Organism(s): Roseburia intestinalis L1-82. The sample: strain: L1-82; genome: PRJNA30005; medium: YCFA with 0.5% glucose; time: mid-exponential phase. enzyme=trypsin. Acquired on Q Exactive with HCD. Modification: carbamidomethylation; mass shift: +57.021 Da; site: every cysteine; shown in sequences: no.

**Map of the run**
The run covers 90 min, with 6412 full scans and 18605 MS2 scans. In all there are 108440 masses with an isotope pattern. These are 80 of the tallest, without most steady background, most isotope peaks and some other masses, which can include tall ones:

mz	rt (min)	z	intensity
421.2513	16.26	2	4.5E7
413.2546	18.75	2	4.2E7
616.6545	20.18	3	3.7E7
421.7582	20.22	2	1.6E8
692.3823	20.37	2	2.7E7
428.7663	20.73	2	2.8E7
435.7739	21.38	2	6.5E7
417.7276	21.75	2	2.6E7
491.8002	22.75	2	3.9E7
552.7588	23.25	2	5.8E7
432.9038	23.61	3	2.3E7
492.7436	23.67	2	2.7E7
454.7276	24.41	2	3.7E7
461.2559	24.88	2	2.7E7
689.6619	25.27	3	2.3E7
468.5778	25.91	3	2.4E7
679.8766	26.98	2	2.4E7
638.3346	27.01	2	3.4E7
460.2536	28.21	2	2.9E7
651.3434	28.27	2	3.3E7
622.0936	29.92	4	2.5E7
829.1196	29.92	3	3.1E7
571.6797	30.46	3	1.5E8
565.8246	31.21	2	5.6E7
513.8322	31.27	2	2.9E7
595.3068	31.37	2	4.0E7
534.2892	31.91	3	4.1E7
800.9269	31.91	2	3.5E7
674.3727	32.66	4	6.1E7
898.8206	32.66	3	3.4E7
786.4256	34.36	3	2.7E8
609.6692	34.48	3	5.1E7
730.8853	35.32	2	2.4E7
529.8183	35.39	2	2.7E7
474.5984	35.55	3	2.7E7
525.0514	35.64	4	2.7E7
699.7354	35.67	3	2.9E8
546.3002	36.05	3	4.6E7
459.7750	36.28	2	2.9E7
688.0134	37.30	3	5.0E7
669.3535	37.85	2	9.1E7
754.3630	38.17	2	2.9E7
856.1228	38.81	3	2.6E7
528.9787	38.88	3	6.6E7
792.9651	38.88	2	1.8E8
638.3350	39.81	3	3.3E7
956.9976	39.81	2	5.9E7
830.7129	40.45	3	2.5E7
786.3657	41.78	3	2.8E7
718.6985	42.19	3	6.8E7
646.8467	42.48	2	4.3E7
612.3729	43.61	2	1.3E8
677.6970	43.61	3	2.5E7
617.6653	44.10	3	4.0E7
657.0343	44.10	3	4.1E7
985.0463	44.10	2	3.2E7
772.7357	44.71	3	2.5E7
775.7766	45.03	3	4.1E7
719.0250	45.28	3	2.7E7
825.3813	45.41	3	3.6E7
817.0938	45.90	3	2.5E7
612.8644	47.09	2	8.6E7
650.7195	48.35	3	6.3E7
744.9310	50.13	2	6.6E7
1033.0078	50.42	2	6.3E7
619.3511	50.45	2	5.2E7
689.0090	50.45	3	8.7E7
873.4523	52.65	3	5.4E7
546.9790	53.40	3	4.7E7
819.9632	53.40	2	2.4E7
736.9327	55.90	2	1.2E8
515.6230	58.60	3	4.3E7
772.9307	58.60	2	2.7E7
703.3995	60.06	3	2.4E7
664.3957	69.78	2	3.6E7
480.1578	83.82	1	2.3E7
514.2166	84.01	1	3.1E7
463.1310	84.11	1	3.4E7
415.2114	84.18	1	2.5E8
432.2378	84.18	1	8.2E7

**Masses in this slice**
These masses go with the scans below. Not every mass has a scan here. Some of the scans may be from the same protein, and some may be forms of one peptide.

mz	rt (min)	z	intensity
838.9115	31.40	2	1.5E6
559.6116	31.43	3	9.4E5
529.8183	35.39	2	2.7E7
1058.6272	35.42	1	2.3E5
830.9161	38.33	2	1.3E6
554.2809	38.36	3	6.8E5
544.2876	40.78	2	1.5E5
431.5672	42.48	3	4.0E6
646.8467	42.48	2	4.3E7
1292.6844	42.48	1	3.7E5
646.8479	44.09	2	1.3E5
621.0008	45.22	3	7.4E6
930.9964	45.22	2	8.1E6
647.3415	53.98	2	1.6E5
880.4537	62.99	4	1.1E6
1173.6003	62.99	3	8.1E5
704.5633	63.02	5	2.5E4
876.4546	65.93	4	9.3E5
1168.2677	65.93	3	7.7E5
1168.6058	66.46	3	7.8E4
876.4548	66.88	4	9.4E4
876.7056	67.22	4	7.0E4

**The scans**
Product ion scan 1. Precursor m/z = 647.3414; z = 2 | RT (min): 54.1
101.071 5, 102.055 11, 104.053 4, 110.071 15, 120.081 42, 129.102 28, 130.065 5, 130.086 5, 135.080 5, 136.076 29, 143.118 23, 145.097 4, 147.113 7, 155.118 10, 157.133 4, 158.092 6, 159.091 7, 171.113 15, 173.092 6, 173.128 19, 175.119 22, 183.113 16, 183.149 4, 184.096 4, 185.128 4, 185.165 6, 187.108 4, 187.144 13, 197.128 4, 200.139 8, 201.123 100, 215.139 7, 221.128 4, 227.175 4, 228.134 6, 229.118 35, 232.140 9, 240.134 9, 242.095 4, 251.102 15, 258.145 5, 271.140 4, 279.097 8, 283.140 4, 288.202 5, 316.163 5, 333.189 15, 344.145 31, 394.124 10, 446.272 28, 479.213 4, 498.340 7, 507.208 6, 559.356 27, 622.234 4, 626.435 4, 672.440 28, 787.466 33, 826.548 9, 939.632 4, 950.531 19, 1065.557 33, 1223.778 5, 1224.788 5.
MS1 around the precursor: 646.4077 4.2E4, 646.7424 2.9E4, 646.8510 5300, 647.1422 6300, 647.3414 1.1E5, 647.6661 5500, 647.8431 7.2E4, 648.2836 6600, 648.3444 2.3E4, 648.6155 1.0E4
Fragment assignments: y1 +R (175.119), y2 +G (232.140), y3 +T (333.189), y4 +I (446.272), y5 +I (559.356), y6 +L (672.440), y7 +D (787.466), y8 +Y (950.531), y9 +D (1065.557), b2 +N(deam)L (229.118), b3 +D (344.145), b4 +Y (507.208), b5 +D (622.234), y1-NH3 (158.092), y3-NH3 (316.163), a2 (201.123), a4 (479.213), internal-IT-CO (187.144), internal-IT-H2O (197.128), internal-IT (215.139), internal-LI (227.175), internal-DY-CO (251.102), internal-DY (279.097), internal-DYD (394.124), imm(Y) (136.076)
Peptide: N(deam)LDYDLIITGR
Match confidence: 98%
Protein: Electron transfer flavoprotein small subunit (carD, C7G574)

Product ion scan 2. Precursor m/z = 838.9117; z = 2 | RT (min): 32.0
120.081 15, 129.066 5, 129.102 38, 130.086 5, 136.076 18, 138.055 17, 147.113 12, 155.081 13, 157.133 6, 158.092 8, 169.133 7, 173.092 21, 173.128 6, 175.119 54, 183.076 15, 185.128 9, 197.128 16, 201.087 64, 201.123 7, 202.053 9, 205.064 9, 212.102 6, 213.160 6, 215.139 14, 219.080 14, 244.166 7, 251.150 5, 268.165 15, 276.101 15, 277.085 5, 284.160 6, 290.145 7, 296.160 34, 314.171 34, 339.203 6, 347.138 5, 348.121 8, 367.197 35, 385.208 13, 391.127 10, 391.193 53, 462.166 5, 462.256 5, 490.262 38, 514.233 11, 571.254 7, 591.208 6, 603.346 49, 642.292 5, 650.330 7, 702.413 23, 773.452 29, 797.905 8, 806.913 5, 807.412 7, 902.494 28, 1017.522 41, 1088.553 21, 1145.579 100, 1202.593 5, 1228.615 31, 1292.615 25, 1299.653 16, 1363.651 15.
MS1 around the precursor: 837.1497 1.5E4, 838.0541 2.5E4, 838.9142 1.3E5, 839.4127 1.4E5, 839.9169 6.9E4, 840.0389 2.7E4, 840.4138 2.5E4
Fragment assignments: y1 +R (175.119), y2 +D (290.145), y3 +T (391.193), y4 +V (490.262), y5 +L (603.346), y6 +V (702.413), y7 +A (773.452), y8 +E (902.494), y9 +D (1017.522), y10 +A (1088.553), y11 +G (1145.579), y12 +M(ox) (1292.615), y13 +A (1363.651), b2 +EA (201.087), b3 +L (314.171), b4 +A (385.208), y1-NH3 (158.092), y12-CH4SO (1228.615), y13-CH4SO (1299.653), b2-H2O (183.076), b3-H2O (296.160), b4-H2O (367.197), b5-H2O (514.233), b6-H2O (571.254), b7-H2O (642.292), a2 (173.092), precursor-CH4SO^2+ (806.913), internal-GA (129.066), internal-AL-CO (157.133), internal-VT-CO (173.128), internal-AL (185.128), internal-VT (201.123), internal-M(ox)G (205.064), internal-VL (213.160), internal-AM(ox) (219.080), internal-AM(ox)G (276.101), internal-AM(ox)GA (347.138), internal-M(ox)GAD (391.127), precursor-CH4SO^2+ M+1 (807.412)
Peptide: EALAM(ox)GADEAVLVTDR
Match confidence: 99%
Protein: Electron transfer flavoprotein small subunit (carD, C7G574)

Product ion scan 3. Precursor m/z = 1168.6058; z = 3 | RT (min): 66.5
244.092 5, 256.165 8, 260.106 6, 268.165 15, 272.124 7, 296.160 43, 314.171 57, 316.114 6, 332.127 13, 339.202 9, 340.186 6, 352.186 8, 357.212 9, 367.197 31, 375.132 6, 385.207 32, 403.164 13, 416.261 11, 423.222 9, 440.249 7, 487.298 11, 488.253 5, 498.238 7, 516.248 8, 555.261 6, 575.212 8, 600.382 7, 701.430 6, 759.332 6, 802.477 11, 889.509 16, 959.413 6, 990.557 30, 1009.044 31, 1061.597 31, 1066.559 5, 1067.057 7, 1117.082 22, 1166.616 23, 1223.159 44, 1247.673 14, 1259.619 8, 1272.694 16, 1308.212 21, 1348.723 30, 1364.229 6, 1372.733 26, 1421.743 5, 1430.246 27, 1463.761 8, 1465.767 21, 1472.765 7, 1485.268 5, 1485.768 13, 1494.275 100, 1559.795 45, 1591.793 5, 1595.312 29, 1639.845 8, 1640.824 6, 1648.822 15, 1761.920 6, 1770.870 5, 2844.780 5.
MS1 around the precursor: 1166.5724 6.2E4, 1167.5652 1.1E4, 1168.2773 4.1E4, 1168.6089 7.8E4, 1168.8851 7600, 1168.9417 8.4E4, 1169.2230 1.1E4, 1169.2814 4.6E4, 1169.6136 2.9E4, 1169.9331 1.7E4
Fragment assignments: y4 (416.261), y5 +A (487.298), y6 +I (600.382), y7 +T (701.430), y8 +T (802.477), y9 +S (889.509), y10 +T (990.557), y11 +A (1061.597), y12 +W (1247.673), y13 +T (1348.723), y14 +D (1463.761), y16 +GA (1591.793), y17 +G (1648.822), y18 +L (1761.920), y20^2+ +RV (1009.044), y21^2+ +D (1066.559), y22^2+ +T (1117.082), y23^2+ +V (1166.616), y24^2+ +L (1223.159), y25^2+ +V (1272.694), y26^2+ +A (1308.212), y27^2+ +E (1372.733), y28^2+ +D (1430.246), y29^2+ +A (1465.767), y30^2+ +G (1494.275), y31^2+ +M (1559.795), y32^2+ +A (1595.312), b3 +EAL (314.171), b4 +A (385.207), b5 +M (516.248), b8 +GAD (759.332), b10 +EA (959.413), y27-NH3^2+ (1364.229), y28-NH3^2+ (1421.743), y30-H2O^2+ (1485.268), y30-NH3^2+ (1485.768), b3-H2O (296.160), b4-H2O (367.197), b5-H2O (498.238), b6-H2O (555.261), a4 (357.212), a5 (488.253), internal-GAD (244.092), internal-ALA (256.165), internal-AMG (260.106), internal-ADE (316.114), internal-MGAD (375.132), internal-DTW (403.164), y21^2+ M+1 (1067.057)
Peptide: EALAMGADEAVLVTDRVLGGADTWATSTTIAGALR via the M+1 peak
Match confidence: 99%
Protein: Electron transfer flavoprotein small subunit (carD, C7G574)

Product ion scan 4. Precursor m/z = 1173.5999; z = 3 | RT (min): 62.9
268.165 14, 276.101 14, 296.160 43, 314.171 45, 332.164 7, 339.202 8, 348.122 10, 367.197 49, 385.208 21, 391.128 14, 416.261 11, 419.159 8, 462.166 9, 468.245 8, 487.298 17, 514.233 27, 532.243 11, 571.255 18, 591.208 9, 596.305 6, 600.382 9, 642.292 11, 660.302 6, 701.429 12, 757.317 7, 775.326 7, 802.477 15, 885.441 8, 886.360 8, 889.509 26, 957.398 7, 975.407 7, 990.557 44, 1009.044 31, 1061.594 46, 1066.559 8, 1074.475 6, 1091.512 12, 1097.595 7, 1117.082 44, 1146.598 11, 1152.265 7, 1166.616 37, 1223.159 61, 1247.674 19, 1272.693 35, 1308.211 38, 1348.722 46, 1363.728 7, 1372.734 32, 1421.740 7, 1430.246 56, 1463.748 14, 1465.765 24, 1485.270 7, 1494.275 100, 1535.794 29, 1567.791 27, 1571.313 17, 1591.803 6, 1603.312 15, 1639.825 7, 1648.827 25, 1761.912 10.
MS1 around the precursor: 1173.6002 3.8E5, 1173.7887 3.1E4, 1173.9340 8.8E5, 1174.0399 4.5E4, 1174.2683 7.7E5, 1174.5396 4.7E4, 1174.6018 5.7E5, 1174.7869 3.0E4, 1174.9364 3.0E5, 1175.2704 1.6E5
Fragment assignments: y4 (416.261), y5 +A (487.298), y6 +I (600.382), y7 +T (701.429), y8 +T (802.477), y9 +S (889.509), y10 +T (990.557), y11 +A (1061.594), y12 +W (1247.674), y13 +T (1348.722), y14 +D (1463.748), y16 +GA (1591.803), y17 +G (1648.827), y18 +L (1761.912), y20^2+ +RV (1009.044), y21^2+ +D (1066.559), y22^2+ +T (1117.082), y23^2+ +V (1166.616), y24^2+ +L (1223.159), y25^2+ +V (1272.693), y26^2+ +A (1308.211), y27^2+ +E (1372.734), y28^2+ +D (1430.246), y29^2+ +A (1465.765), y30^2+ +G (1494.275), y31^2+ +M(ox) (1567.791), y32^2+ +A (1603.312), b3 +EAL (314.171), b4 +A (385.208), b5 +M(ox) (532.243), b7 +GA (660.302), b8 +D (775.326), b10 +EA (975.407), b11 +V (1074.475), y27-H2O^2+ (1363.728), y28-NH3^2+ (1421.740), y30-H2O^2+ (1485.270), y31-CH4SO^2+ (1535.794), y32-CH4SO^2+ (1571.313), b3-H2O (296.160), b4-H2O (367.197), b5-CH4SO (468.245), b5-H2O (514.233), b6-H2O (571.255), b7-CH4SO (596.305), b7-H2O (642.292), b8-H2O (757.317), b9-H2O (886.360), b10-H2O (957.398), precursor-CH4SO^3+ (1152.265), internal-AM(ox)G (276.101), internal-LAM(ox) (332.164), internal-M(ox)GAD (391.128)
Peptide: EALAM(ox)GADEAVLVTDRVLGGADTWATSTTIAGALR
Match confidence: 99%
Protein: Electron transfer flavoprotein small subunit (carD, C7G574)

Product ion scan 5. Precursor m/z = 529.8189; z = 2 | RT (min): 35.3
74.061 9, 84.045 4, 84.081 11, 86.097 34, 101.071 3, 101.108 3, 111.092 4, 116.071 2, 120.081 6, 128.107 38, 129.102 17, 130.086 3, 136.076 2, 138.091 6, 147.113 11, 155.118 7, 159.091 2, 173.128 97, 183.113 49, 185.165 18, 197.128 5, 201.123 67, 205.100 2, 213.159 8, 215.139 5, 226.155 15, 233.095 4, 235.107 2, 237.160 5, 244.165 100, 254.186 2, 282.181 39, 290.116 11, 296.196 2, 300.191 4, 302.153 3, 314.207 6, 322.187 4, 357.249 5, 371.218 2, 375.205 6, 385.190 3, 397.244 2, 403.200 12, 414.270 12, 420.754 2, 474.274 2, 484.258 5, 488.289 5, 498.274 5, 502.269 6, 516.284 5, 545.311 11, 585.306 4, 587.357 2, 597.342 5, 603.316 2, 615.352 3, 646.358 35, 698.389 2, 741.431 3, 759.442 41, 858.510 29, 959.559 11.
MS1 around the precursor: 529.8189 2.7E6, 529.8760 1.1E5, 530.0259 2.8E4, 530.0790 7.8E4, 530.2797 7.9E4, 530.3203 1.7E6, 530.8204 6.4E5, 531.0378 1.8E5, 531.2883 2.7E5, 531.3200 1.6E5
Fragment assignments: y1 +K (147.113), y2 +P (244.165), y3 +L (357.249), y4 +G (414.270), y5 +M (545.311), y6 +T (646.358), y7 +L (759.442), y8 +V (858.510), y9 +T (959.559), b2 +VT (201.123), b3 +V (300.191), y1-H2O (129.102), y1-NH3 (130.086), y2-H2O (226.155), y4-NH3 (397.244), y7-H2O (741.431), y7-H2O^2+ (371.218), y8-H2O^2+ (420.754), b2-H2O (183.113), b3-H2O (282.181), a2 (173.128), internal-VL-CO (185.165), internal-LT-H2O (197.128), internal-TM-CO (205.100), internal-VL (213.159), internal-LT (215.139), internal-TM (233.095), internal-TMG (290.116), internal-TVL-H2O (296.196), internal-MGL (302.153), internal-TVL (314.207), internal-LTMG (403.200), imm(T) (74.061), imm(K-NH3) (84.081), imm(L/I) (86.097), imm(K) (101.108)
Peptide: VTVLTMGLPK
Match confidence: 99%
Protein: Electron transfer flavoprotein small subunit (carD, C7G574)

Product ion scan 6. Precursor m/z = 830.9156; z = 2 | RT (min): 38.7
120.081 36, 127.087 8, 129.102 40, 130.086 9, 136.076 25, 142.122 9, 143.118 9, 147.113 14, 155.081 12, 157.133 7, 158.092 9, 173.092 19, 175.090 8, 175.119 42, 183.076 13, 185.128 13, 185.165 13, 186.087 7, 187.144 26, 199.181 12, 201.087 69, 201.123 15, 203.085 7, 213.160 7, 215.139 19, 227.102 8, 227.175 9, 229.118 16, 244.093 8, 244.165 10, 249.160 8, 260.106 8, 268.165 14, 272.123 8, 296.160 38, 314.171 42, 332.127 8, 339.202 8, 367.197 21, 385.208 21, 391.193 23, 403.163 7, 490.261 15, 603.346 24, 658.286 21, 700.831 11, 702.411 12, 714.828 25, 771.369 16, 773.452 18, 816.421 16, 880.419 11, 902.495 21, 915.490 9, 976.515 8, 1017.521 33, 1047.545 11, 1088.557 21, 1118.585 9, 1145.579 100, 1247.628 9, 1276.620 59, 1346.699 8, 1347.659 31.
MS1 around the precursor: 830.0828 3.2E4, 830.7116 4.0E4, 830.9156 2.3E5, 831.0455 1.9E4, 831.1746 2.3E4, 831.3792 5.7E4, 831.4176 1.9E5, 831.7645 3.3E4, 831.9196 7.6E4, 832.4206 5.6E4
Relative to scan 2, this peptide measures about 15.99 Da lighter. The peaks in common include that scan's y4, y5, y6, y7, y8, y9, y10 and y11. Shifted by that mass: that scan's y12 to 1276.620, y13 to 1347.659.
Fragment assignments: y1 +R (175.119), y3 +TD (391.193), y4 +V (490.261), y5 +L (603.346), y6 +V (702.411), y7 +A (773.452), y8 +E (902.495), y9 +D (1017.521), y10 +A (1088.557), y11 +G (1145.579), y12 +M (1276.620), y13 +A (1347.659), b2 +EA (201.087), b3 +L (314.171), b4 +A (385.208), y1-NH3 (158.092), b2-H2O (183.076), b3-H2O (296.160), b4-H2O (367.197), a2 (173.092), internal-AL-CO (157.133), internal-AM-CO (175.090), internal-AL (185.128), internal-VL-CO (185.165), internal-VT (201.123), internal-AM (203.085), internal-VL (213.160), internal-GAD (244.093), internal-AMG (260.106)
Peptide: EALAMGADEAVLVTDR
Match confidence: 99%
Protein: Electron transfer flavoprotein small subunit (carD, C7G574)

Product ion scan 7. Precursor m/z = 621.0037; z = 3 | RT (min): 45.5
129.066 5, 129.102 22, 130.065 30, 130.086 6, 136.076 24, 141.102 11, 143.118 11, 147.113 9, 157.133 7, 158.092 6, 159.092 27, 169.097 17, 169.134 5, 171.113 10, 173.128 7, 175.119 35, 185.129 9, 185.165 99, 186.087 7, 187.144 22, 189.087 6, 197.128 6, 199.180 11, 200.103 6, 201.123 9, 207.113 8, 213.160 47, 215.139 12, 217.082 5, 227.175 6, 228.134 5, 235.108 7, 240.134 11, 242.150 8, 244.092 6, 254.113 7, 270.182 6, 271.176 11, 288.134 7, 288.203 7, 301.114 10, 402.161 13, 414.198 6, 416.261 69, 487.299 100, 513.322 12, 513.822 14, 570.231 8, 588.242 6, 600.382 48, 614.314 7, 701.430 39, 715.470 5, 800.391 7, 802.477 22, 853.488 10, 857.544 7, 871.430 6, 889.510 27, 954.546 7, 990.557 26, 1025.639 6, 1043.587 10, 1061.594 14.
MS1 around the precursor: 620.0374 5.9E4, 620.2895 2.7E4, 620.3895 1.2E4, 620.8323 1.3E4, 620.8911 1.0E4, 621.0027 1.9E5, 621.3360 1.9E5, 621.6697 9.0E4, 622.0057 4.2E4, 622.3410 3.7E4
Compared with scan 4, this peptide measures about 1657.79 Da lighter. The peaks in common include scan 4's y4, y5, y6, y7, y8, y9, y10 and y11.
Fragment assignments: y1 +R (175.119), y2 +L (288.203), y4 +GA (416.261), y5 +A (487.299), y6 +I (600.382), y7 +T (701.430), y8 +T (802.477), y9 +S (889.510), y10 +T (990.557), y11 +A (1061.594), b2 +VL (213.160), b3 +G (270.182), b7 (614.314), b8 +W (800.391), b9 +A (871.430), y1-NH3 (158.092), y2-NH3 (271.176), y11-H2O (1043.587), a2 (185.165), internal-GA (129.066), internal-LG-CO (143.118), internal-IA-CO (157.133), internal-LG (171.113), internal-IA (185.129), internal-GGA (186.087), internal-TI-CO (187.144), internal-TS (189.087), internal-TI-H2O (197.128), internal-AGA (200.103), internal-TI (215.139), internal-DT (217.082), internal-LGG (228.134), internal-IAG (242.150), internal-GAD (244.092), internal-TW (288.134), internal-GGAD (301.114), imm(W) (159.092)
Peptide: VLGGADTWATSTTIAGALR
Match confidence: 99%
Protein: Electron transfer flavoprotein small subunit (carD, C7G574)

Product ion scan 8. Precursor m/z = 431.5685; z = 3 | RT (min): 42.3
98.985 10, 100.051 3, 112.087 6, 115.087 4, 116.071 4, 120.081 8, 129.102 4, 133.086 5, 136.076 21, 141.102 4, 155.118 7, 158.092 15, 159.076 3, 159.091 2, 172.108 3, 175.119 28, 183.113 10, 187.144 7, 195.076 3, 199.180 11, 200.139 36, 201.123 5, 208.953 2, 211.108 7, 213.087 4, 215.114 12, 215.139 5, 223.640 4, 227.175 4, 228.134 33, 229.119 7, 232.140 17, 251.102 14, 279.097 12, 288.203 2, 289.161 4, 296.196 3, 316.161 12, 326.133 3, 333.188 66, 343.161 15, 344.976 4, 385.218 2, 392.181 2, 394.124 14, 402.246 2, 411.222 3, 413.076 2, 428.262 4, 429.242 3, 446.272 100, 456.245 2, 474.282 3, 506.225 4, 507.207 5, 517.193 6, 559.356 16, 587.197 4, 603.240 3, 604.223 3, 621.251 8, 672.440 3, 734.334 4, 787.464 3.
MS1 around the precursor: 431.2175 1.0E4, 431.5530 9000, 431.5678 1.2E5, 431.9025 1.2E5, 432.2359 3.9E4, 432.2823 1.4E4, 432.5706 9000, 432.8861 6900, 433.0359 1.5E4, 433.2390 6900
Against scan 1, this peptide measures about 0.98 Da lighter. The peaks in common include that scan's y1, y2, y3, y4, y5, y6 and y7. Moved by the same mass: scan 1's b2 to 228.134, b3 to 343.161, b4 to 506.225, b5 to 621.251.
Fragment assignments: y1 +R (175.119), y2 +G (232.140), y3 +T (333.188), y4 +I (446.272), y4^2+ (223.640), y5 +I (559.356), y6 +L (672.440), y7 +D (787.464), b2 +NL (228.134), b3 +D (343.161), b4 +Y (506.225), b5 +D (621.251), b6 +L (734.334), y1-NH3 (158.092), y2-NH3 (215.114), y3-NH3 (316.161), y4-H2O (428.262), y4-NH3 (429.242), b2-NH3 (211.108), b3-NH3 (326.133), b5-H2O (603.240), b5-NH3 (604.223), a2 (200.139), internal-TG (159.076), internal-IT-CO (187.144), internal-LI-CO (199.180), internal-LD-CO (201.123), internal-IT (215.139), internal-LI (227.175), internal-LD (229.119), internal-DY-CO (251.102), internal-DY (279.097), internal-LDY (392.181), internal-DYD (394.124), internal-LDYD (507.207), imm(R-NH3) (112.087), imm(Y) (136.076)
Peptide: NLDYDLIITGR
Match confidence: 99%
Protein: Electron transfer flavoprotein small subunit (carD, C7G574)

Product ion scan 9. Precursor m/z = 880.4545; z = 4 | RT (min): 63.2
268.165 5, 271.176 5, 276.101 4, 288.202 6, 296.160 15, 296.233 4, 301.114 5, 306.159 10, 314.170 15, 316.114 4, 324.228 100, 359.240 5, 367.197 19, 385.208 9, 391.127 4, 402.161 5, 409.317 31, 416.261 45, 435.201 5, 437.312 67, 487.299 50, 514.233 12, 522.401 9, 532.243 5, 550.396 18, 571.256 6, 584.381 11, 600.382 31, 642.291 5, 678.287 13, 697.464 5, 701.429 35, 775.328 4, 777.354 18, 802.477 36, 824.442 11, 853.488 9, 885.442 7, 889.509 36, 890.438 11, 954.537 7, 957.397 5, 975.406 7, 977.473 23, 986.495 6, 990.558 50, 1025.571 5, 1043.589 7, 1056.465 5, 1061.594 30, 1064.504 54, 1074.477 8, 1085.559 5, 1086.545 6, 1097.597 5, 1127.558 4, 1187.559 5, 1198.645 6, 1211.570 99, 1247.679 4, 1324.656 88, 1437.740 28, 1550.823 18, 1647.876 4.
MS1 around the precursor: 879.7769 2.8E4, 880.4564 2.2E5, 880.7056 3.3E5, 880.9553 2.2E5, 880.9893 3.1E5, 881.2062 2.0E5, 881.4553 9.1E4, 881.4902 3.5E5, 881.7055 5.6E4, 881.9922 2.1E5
The same neutral mass as scan 4, in a different charge state and at about the same time. Shared peaks include scan 4's y5, y6, y7, y8, y9, y10, y11 and y12.
Fragment assignments: y2 +LR (288.202), y3 +A (359.240), y4 +G (416.261), y5 +A (487.299), y6 +I (600.382), y7 +T (701.429), y8 +T (802.477), y9 +S (889.509), y10 +T (990.558), y11 +A (1061.594), y12 +W (1247.679), b3 +EAL (314.170), b4 +A (385.208), b5 +M(ox) (532.243), b8 +GAD (775.328), b10 +EA (975.406), b11 +V (1074.477), b12 +L (1187.559), y2-NH3 (271.176), y11-H2O (1043.589), b3-H2O (296.160), b4-H2O (367.197), b5-H2O (514.233), b6-H2O (571.256), b7-H2O (642.291), b10-H2O (957.397), b11-H2O (1056.465), b23-H2O^2+ (1127.558), internal-AM(ox)G (276.101), internal-GGAD (301.114), internal-ADE (316.114), internal-M(ox)GAD (391.127)
Peptide: EALAM(ox)GADEAVLVTDRVLGGADTWATSTTIAGALR
Match confidence: 99%
Protein: Electron transfer flavoprotein small subunit (carD, C7G574)

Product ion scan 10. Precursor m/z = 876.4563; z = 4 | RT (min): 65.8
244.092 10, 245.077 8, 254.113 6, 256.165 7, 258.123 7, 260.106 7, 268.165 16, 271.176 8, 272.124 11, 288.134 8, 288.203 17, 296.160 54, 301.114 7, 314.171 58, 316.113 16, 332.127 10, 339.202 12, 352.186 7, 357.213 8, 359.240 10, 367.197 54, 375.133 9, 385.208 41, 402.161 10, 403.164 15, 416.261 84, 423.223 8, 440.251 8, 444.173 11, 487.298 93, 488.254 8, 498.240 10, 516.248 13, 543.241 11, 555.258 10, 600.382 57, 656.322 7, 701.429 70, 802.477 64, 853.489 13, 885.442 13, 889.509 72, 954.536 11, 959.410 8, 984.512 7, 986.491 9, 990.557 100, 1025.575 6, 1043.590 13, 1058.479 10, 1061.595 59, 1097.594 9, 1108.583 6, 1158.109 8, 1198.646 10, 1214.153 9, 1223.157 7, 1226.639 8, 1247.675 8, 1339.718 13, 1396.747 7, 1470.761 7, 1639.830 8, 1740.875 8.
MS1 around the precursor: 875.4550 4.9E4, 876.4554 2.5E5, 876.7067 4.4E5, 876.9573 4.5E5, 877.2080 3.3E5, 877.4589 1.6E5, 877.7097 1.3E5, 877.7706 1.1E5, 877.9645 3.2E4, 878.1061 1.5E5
Against scan 4, this peptide measures about 15.98 Da lighter. Shared peaks include scan 4's y6, y7, y8, y9, y10, y11, y12 and y24^2+. Shifted by that mass: scan 4's b10 to 959.410, b11 to 1058.479.
Fragment assignments: y2 +LR (288.203), y3 +A (359.240), y4 +G (416.261), y5 +A (487.298), y6 +I (600.382), y7 +T (701.429), y8 +T (802.477), y9 +S (889.509), y10 +T (990.557), y11 +A (1061.595), y12 +W (1247.675), y24^2+ (1223.157), b3 +EAL (314.171), b4 +A (385.208), b5 +M (516.248), b10 (959.410), b11 +V (1058.479), y2-NH3 (271.176), y11-H2O (1043.590), y23-NH3^2+ (1158.109), y24-H2O^2+ (1214.153), b3-H2O (296.160), b4-H2O (367.197), b5-H2O (498.240), b6-H2O (555.258), a4 (357.213), a5 (488.254), internal-GAD (244.092), internal-DE (245.077), internal-ALA (256.165), internal-WA (258.123), internal-AMG (260.106), internal-TW (288.134), internal-GGAD (301.114), internal-ADE (316.113), internal-MGAD (375.133)
Peptide: EALAMGADEAVLVTDRVLGGADTWATSTTIAGALR
Match confidence: 90%
Protein: Electron transfer flavoprotein small subunit (carD, C7G574)

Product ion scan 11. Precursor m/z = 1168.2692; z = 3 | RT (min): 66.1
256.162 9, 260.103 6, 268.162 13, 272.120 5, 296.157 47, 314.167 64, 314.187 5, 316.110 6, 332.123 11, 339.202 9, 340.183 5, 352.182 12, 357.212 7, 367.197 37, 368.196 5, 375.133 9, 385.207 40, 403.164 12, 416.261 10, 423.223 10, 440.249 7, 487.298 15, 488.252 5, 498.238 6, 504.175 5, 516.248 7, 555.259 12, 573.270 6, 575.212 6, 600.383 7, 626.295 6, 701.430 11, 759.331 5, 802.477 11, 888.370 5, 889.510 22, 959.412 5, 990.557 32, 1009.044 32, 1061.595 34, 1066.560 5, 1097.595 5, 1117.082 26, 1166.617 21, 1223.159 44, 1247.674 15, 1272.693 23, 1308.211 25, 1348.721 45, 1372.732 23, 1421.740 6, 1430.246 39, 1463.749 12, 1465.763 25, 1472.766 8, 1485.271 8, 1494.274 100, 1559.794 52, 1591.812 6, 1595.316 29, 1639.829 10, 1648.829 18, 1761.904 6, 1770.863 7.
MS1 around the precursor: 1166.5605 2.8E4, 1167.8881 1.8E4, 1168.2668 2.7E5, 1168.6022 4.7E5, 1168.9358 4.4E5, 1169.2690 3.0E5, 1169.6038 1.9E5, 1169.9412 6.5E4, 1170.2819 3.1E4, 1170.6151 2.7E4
The same neutral mass as scan 10, in a different charge state and at about the same time. The peaks in common include scan 10's y6, y7, y8, y9, y10, y11, y12 and y24^2+.
Fragment assignments: y4 (416.261), y5 +A (487.298), y6 +I (600.383), y7 +T (701.430), y8 +T (802.477), y9 +S (889.510), y10 +T (990.557), y11 +A (1061.595), y12 +W (1247.674), y13 +T (1348.721), y14 +D (1463.749), y16 +GA (1591.812), y17 +G (1648.829), y18 +L (1761.904), y20^2+ +RV (1009.044), y21^2+ +D (1066.560), y22^2+ +T (1117.082), y23^2+ +V (1166.617), y24^2+ +L (1223.159), y25^2+ +V (1272.693), y26^2+ +A (1308.211), y27^2+ +E (1372.732), y28^2+ +D (1430.246), y29^2+ +A (1465.763), y30^2+ +G (1494.274), y31^2+ +M (1559.794), y32^2+ +A (1595.316), b3 +EAL (314.167), b4 +A (385.207), b5 +M (516.248), b6 +G (573.270), b8 +AD (759.331), b9 +E (888.370), b10 +A (959.412), y28-NH3^2+ (1421.740), y30-H2O^2+ (1485.271), b3-H2O (296.157), b4-H2O (367.197), b5-H2O (498.238), b6-H2O (555.259), b7-H2O (626.295), a4 (357.212), a5 (488.252), internal-MGAD (375.133), internal-DTW (403.164)
Peptide: EALAMGADEAVLVTDRVLGGADTWATSTTIAGALR
Match confidence: 99%
Protein: Electron transfer flavoprotein small subunit (carD, C7G574)

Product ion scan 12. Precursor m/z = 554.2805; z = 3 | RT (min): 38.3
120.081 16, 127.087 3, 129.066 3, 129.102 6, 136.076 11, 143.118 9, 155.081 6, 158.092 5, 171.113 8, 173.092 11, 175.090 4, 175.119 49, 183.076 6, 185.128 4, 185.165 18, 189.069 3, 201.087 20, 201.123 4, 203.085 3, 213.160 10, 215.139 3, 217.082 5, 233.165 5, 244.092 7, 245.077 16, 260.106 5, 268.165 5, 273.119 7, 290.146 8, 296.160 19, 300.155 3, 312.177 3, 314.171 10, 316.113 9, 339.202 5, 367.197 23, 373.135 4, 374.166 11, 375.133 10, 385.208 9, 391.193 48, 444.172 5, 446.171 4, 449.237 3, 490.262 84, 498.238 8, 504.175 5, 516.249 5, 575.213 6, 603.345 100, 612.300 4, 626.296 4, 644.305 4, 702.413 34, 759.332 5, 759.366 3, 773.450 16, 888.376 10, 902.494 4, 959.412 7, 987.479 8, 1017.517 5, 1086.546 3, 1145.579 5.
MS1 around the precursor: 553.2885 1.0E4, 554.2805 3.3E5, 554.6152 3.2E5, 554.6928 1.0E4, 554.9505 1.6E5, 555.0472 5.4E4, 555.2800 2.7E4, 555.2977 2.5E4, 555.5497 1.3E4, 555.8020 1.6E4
The same neutral mass as scan 6, in a different charge state and at about the same time. Recurring here: scan 6's y3, y4, y5, y6, y7, y8, y9 and y11.
Fragment assignments: y1 +R (175.119), y2 +D (290.146), y3 +T (391.193), y4 +V (490.262), y5 +L (603.345), y6 +V (702.413), y7 +A (773.450), y8 +E (902.494), y9 +D (1017.517), y11 +GA (1145.579), b2 +EA (201.087), b3 +L (314.171), b4 +A (385.208), b5 +M (516.249), b7 +GA (644.305), b8 +D (759.332), b9 +E (888.376), b10 +A (959.412), y1-NH3 (158.092), y2-NH3 (273.119), y3-NH3 (374.166), b2-H2O (183.076), b3-H2O (296.160), b4-H2O (367.197), b5-H2O (498.238), b7-H2O (626.296), a2 (173.092), internal-GA (129.066), internal-AV-CO (143.118), internal-AV (171.113), internal-AM-CO (175.090), internal-AL (185.128), internal-VL-CO (185.165), internal-MG (189.069), internal-VT (201.123), internal-AM (203.085), internal-VL (213.160), internal-TD (217.082), internal-GAD (244.092), internal-DE (245.077), internal-AMG (260.106), internal-EAV (300.155), internal-ADE (316.113), internal-GADE (373.135), internal-MGAD (375.133)
Peptide: EALAMGADEAVLVTDR
Match confidence: 99%
Protein: Electron transfer flavoprotein small subunit (carD, C7G574)

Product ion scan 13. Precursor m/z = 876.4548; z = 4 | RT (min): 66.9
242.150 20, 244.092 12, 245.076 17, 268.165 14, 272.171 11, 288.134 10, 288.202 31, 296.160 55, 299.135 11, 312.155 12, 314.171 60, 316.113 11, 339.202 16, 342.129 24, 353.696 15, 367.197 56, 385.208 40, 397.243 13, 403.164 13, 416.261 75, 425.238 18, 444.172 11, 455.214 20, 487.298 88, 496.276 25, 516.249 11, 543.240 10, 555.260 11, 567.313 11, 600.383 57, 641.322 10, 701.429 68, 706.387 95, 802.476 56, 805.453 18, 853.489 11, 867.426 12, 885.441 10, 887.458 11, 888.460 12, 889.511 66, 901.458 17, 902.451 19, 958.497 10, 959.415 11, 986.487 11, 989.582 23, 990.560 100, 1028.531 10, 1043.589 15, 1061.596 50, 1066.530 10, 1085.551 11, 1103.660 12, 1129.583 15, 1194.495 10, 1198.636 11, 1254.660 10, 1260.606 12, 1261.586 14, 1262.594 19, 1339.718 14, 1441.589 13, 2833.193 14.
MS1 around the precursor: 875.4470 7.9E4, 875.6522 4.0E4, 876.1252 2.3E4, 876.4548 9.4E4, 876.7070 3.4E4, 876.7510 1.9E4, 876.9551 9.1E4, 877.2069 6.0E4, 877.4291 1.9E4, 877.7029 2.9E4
The same neutral mass as scan 11, in a different charge state. The peaks in common include scan 11's y4, y5, y6, y7, y8, y9, y10 and y11.
Fragment assignments: y2 +LR (288.202), y4 +GA (416.261), y5 +A (487.298), y6 +I (600.383), y7 +T (701.429), y8 +T (802.476), y9 +S (889.511), y10 +T (990.560), y11 +A (1061.596), b3 +EAL (314.171), b4 +A (385.208), b5 +M (516.249), b10 (959.415), y11-H2O (1043.589), b3-H2O (296.160), b4-H2O (367.197), b6-H2O (555.260), internal-IAG (242.150), internal-GAD (244.092), internal-DE (245.076), internal-TW (288.134), internal-ADE (316.113), internal-DTW (403.164)
Peptide: EALAMGADEAVLVTDRVLGGADTWATSTTIAGALR
Match confidence: 90%
Protein: Electron transfer flavoprotein small subunit (carD, C7G574)

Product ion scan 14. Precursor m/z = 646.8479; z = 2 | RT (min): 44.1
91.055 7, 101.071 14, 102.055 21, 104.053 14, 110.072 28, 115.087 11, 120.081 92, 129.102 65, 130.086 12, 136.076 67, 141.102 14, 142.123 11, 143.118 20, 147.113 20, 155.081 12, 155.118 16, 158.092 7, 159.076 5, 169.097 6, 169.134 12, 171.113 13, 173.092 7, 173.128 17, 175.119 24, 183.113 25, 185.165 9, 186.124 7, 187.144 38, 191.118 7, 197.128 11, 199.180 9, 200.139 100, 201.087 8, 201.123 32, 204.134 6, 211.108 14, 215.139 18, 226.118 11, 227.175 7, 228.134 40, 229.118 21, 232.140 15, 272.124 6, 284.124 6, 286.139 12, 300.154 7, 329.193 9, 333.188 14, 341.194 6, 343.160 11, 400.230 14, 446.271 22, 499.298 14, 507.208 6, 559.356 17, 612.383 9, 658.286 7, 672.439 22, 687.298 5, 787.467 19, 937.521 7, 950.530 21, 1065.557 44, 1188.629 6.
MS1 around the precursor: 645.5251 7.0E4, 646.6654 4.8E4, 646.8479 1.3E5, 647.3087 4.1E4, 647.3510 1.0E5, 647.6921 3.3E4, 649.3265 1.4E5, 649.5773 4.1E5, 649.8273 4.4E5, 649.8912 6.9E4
Same neutral mass as scan 8, at another charge, but 2 min later. Shared peaks include scan 8's b3, y1, y2, y3, y4, y5, y6 and y7.
Fragment assignments: y1 +R (175.119), y2 +G (232.140), y3 +T (333.188), y4 +I (446.271), y5 +I (559.356), y6 +L (672.439), y7 +D (787.467), y8 +Y (950.530), y9 +D (1065.557), b2 +NL (228.134), b3 +D (343.160), y1-NH3 (158.092), b2-NH3 (211.108), a2 (200.139), internal-LDYD (507.208), imm(Y) (136.076)
Peptide: NLDYDLIITGR
Match confidence: 99%
Protein: Electron transfer flavoprotein small subunit (carD, C7G574)

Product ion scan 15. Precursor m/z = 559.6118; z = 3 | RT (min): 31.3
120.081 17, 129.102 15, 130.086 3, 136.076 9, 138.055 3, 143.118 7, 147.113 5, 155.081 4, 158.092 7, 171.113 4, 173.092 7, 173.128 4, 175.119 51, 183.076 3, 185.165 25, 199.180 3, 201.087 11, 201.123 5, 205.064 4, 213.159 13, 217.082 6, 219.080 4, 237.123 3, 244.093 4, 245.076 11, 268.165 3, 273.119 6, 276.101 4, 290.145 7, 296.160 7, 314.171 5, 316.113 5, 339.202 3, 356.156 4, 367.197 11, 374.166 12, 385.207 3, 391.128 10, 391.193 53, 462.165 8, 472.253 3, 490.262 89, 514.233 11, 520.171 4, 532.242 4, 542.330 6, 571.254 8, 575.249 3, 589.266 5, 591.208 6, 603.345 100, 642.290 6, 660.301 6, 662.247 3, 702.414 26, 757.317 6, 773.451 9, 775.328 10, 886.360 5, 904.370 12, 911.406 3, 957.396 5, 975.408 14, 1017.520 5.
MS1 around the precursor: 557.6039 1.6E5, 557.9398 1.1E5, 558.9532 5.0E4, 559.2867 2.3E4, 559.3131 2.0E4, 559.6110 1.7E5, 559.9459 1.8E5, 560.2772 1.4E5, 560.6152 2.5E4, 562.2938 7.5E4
Same neutral mass as scan 2, in a different charge state. Shared peaks include that scan's y1, y2, y3, y4, y5, y6, y7 and y9.
Fragment assignments: y1 +R (175.119), y2 +D (290.145), y3 +T (391.193), y4 +V (490.262), y5 +L (603.345), y6 +V (702.414), y7 +A (773.451), y9 +DE (1017.520), b2 +EA (201.087), b3 +L (314.171), b4 +A (385.207), b5 +M(ox) (532.242), b6 +G (589.266), b7 +A (660.301), b8 +D (775.328), b9 +E (904.370), b10 +A (975.408), y1-NH3 (158.092), y2-NH3 (273.119), y3-NH3 (374.166), y4-H2O (472.253), y4-NH3^2+ (237.123), b2-H2O (183.076), b3-H2O (296.160), b4-H2O (367.197), b5-H2O (514.233), b6-H2O (571.254), b7-H2O (642.290), b8-H2O (757.317), b9-H2O (886.360), b10-CH4SO (911.406), b10-H2O (957.396), a2 (173.092), internal-AV-CO (143.118), internal-AV (171.113), internal-VT-CO (173.128), internal-VL-CO (185.165), internal-VT (201.123), internal-M(ox)G (205.064), internal-VL (213.159), internal-TD (217.082), internal-AM(ox) (219.080), internal-GAD (244.093), internal-DE (245.076), internal-AM(ox)G (276.101), internal-ADE (316.113), internal-M(ox)GAD (391.128)
Peptide: EALAM(ox)GADEAVLVTDR
Match confidence: 99%
Protein: Electron transfer flavoprotein small subunit (carD, C7G574)

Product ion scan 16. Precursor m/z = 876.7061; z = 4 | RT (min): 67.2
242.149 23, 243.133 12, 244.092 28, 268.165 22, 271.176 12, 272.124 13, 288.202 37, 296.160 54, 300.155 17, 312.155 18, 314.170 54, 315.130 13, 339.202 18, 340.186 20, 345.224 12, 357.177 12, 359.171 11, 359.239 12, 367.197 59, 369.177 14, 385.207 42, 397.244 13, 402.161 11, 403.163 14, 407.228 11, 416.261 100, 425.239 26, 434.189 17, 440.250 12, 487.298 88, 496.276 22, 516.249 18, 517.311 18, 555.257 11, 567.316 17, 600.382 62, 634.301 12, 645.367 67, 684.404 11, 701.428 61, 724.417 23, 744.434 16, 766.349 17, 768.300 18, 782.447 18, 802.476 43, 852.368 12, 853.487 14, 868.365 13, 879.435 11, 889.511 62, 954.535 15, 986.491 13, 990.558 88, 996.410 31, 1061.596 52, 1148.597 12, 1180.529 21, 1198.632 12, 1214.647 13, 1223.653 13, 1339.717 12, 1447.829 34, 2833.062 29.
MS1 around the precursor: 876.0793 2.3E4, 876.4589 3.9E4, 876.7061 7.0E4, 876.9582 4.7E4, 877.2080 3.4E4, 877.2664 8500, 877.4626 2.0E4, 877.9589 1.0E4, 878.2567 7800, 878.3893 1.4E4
Fragment assignments: y2 +LR (288.202), y3 +A (359.239), y4 +G (416.261), y5 +A (487.298), y6 +I (600.382), y7 +T (701.428), y8 +T (802.476), y9 +S (889.511), y10 +T (990.558), y11 +A (1061.596), b3 +EAL (314.170), b4 +A (385.207), b5 +M (516.249), y2-NH3 (271.176), y7-NH3 (684.404), y24-NH3^2+ (1214.647), b3-H2O (296.160), b4-H2O (367.197), b6-H2O (555.257), internal-IAG (242.149), internal-GAD (244.092), internal-EAV (300.155), internal-TWA (359.171), internal-DTW (403.163)
Peptide: EALAMGADEAVLVTDRVLGGADTWATSTTIAGALR via the M+1 peak
Match confidence: 35%
Protein: Electron transfer flavoprotein small subunit (carD, C7G574), if the peptide is right

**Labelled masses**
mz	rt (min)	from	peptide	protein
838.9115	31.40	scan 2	EALAM(ox)GADEAVLVTDR	carD
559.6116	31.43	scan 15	EALAM(ox)GADEAVLVTDR	carD
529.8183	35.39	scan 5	VTVLTMGLPK	carD
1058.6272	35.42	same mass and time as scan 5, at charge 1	VTVLTMGLPK	carD
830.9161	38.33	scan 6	EALAMGADEAVLVTDR	carD
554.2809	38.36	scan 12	EALAMGADEAVLVTDR	carD
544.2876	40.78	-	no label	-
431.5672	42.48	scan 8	NLDYDLIITGR	carD
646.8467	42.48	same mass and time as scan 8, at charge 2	NLDYDLIITGR	carD
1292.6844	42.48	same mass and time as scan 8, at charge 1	NLDYDLIITGR	carD
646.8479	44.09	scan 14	NLDYDLIITGR	carD
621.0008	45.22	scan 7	VLGGADTWATSTTIAGALR	carD
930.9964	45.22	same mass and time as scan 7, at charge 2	VLGGADTWATSTTIAGALR	carD
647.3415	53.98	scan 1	N(deam)LDYDLIITGR	carD
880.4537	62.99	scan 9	EALAM(ox)GADEAVLVTDRVLGGADTWATSTTIAGALR	carD
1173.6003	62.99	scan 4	EALAM(ox)GADEAVLVTDRVLGGADTWATSTTIAGALR	carD
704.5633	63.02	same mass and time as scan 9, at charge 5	EALAM(ox)GADEAVLVTDRVLGGADTWATSTTIAGALR	carD
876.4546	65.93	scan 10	EALAMGADEAVLVTDRVLGGADTWATSTTIAGALR	carD
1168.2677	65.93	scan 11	EALAMGADEAVLVTDRVLGGADTWATSTTIAGALR	carD
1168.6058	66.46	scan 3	EALAMGADEAVLVTDRVLGGADTWATSTTIAGALR via the M+1 peak	carD
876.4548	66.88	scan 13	EALAMGADEAVLVTDRVLGGADTWATSTTIAGALR	carD
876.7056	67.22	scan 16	EALAMGADEAVLVTDRVLGGADTWATSTTIAGALR via the M+1 peak (only a guess)	carD, if the peptide is right

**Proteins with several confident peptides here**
- Scans 1, 2, 3, 4, 5, 6, 7, 8, 9, 10, 11, 12, 13, 14 and 15: 5 peptides of Electron transfer flavoprotein small subunit (carD, C7G574). These scans cover residues 56-65 and 72-117 of its 260 residues. Scan 16 may belong here too.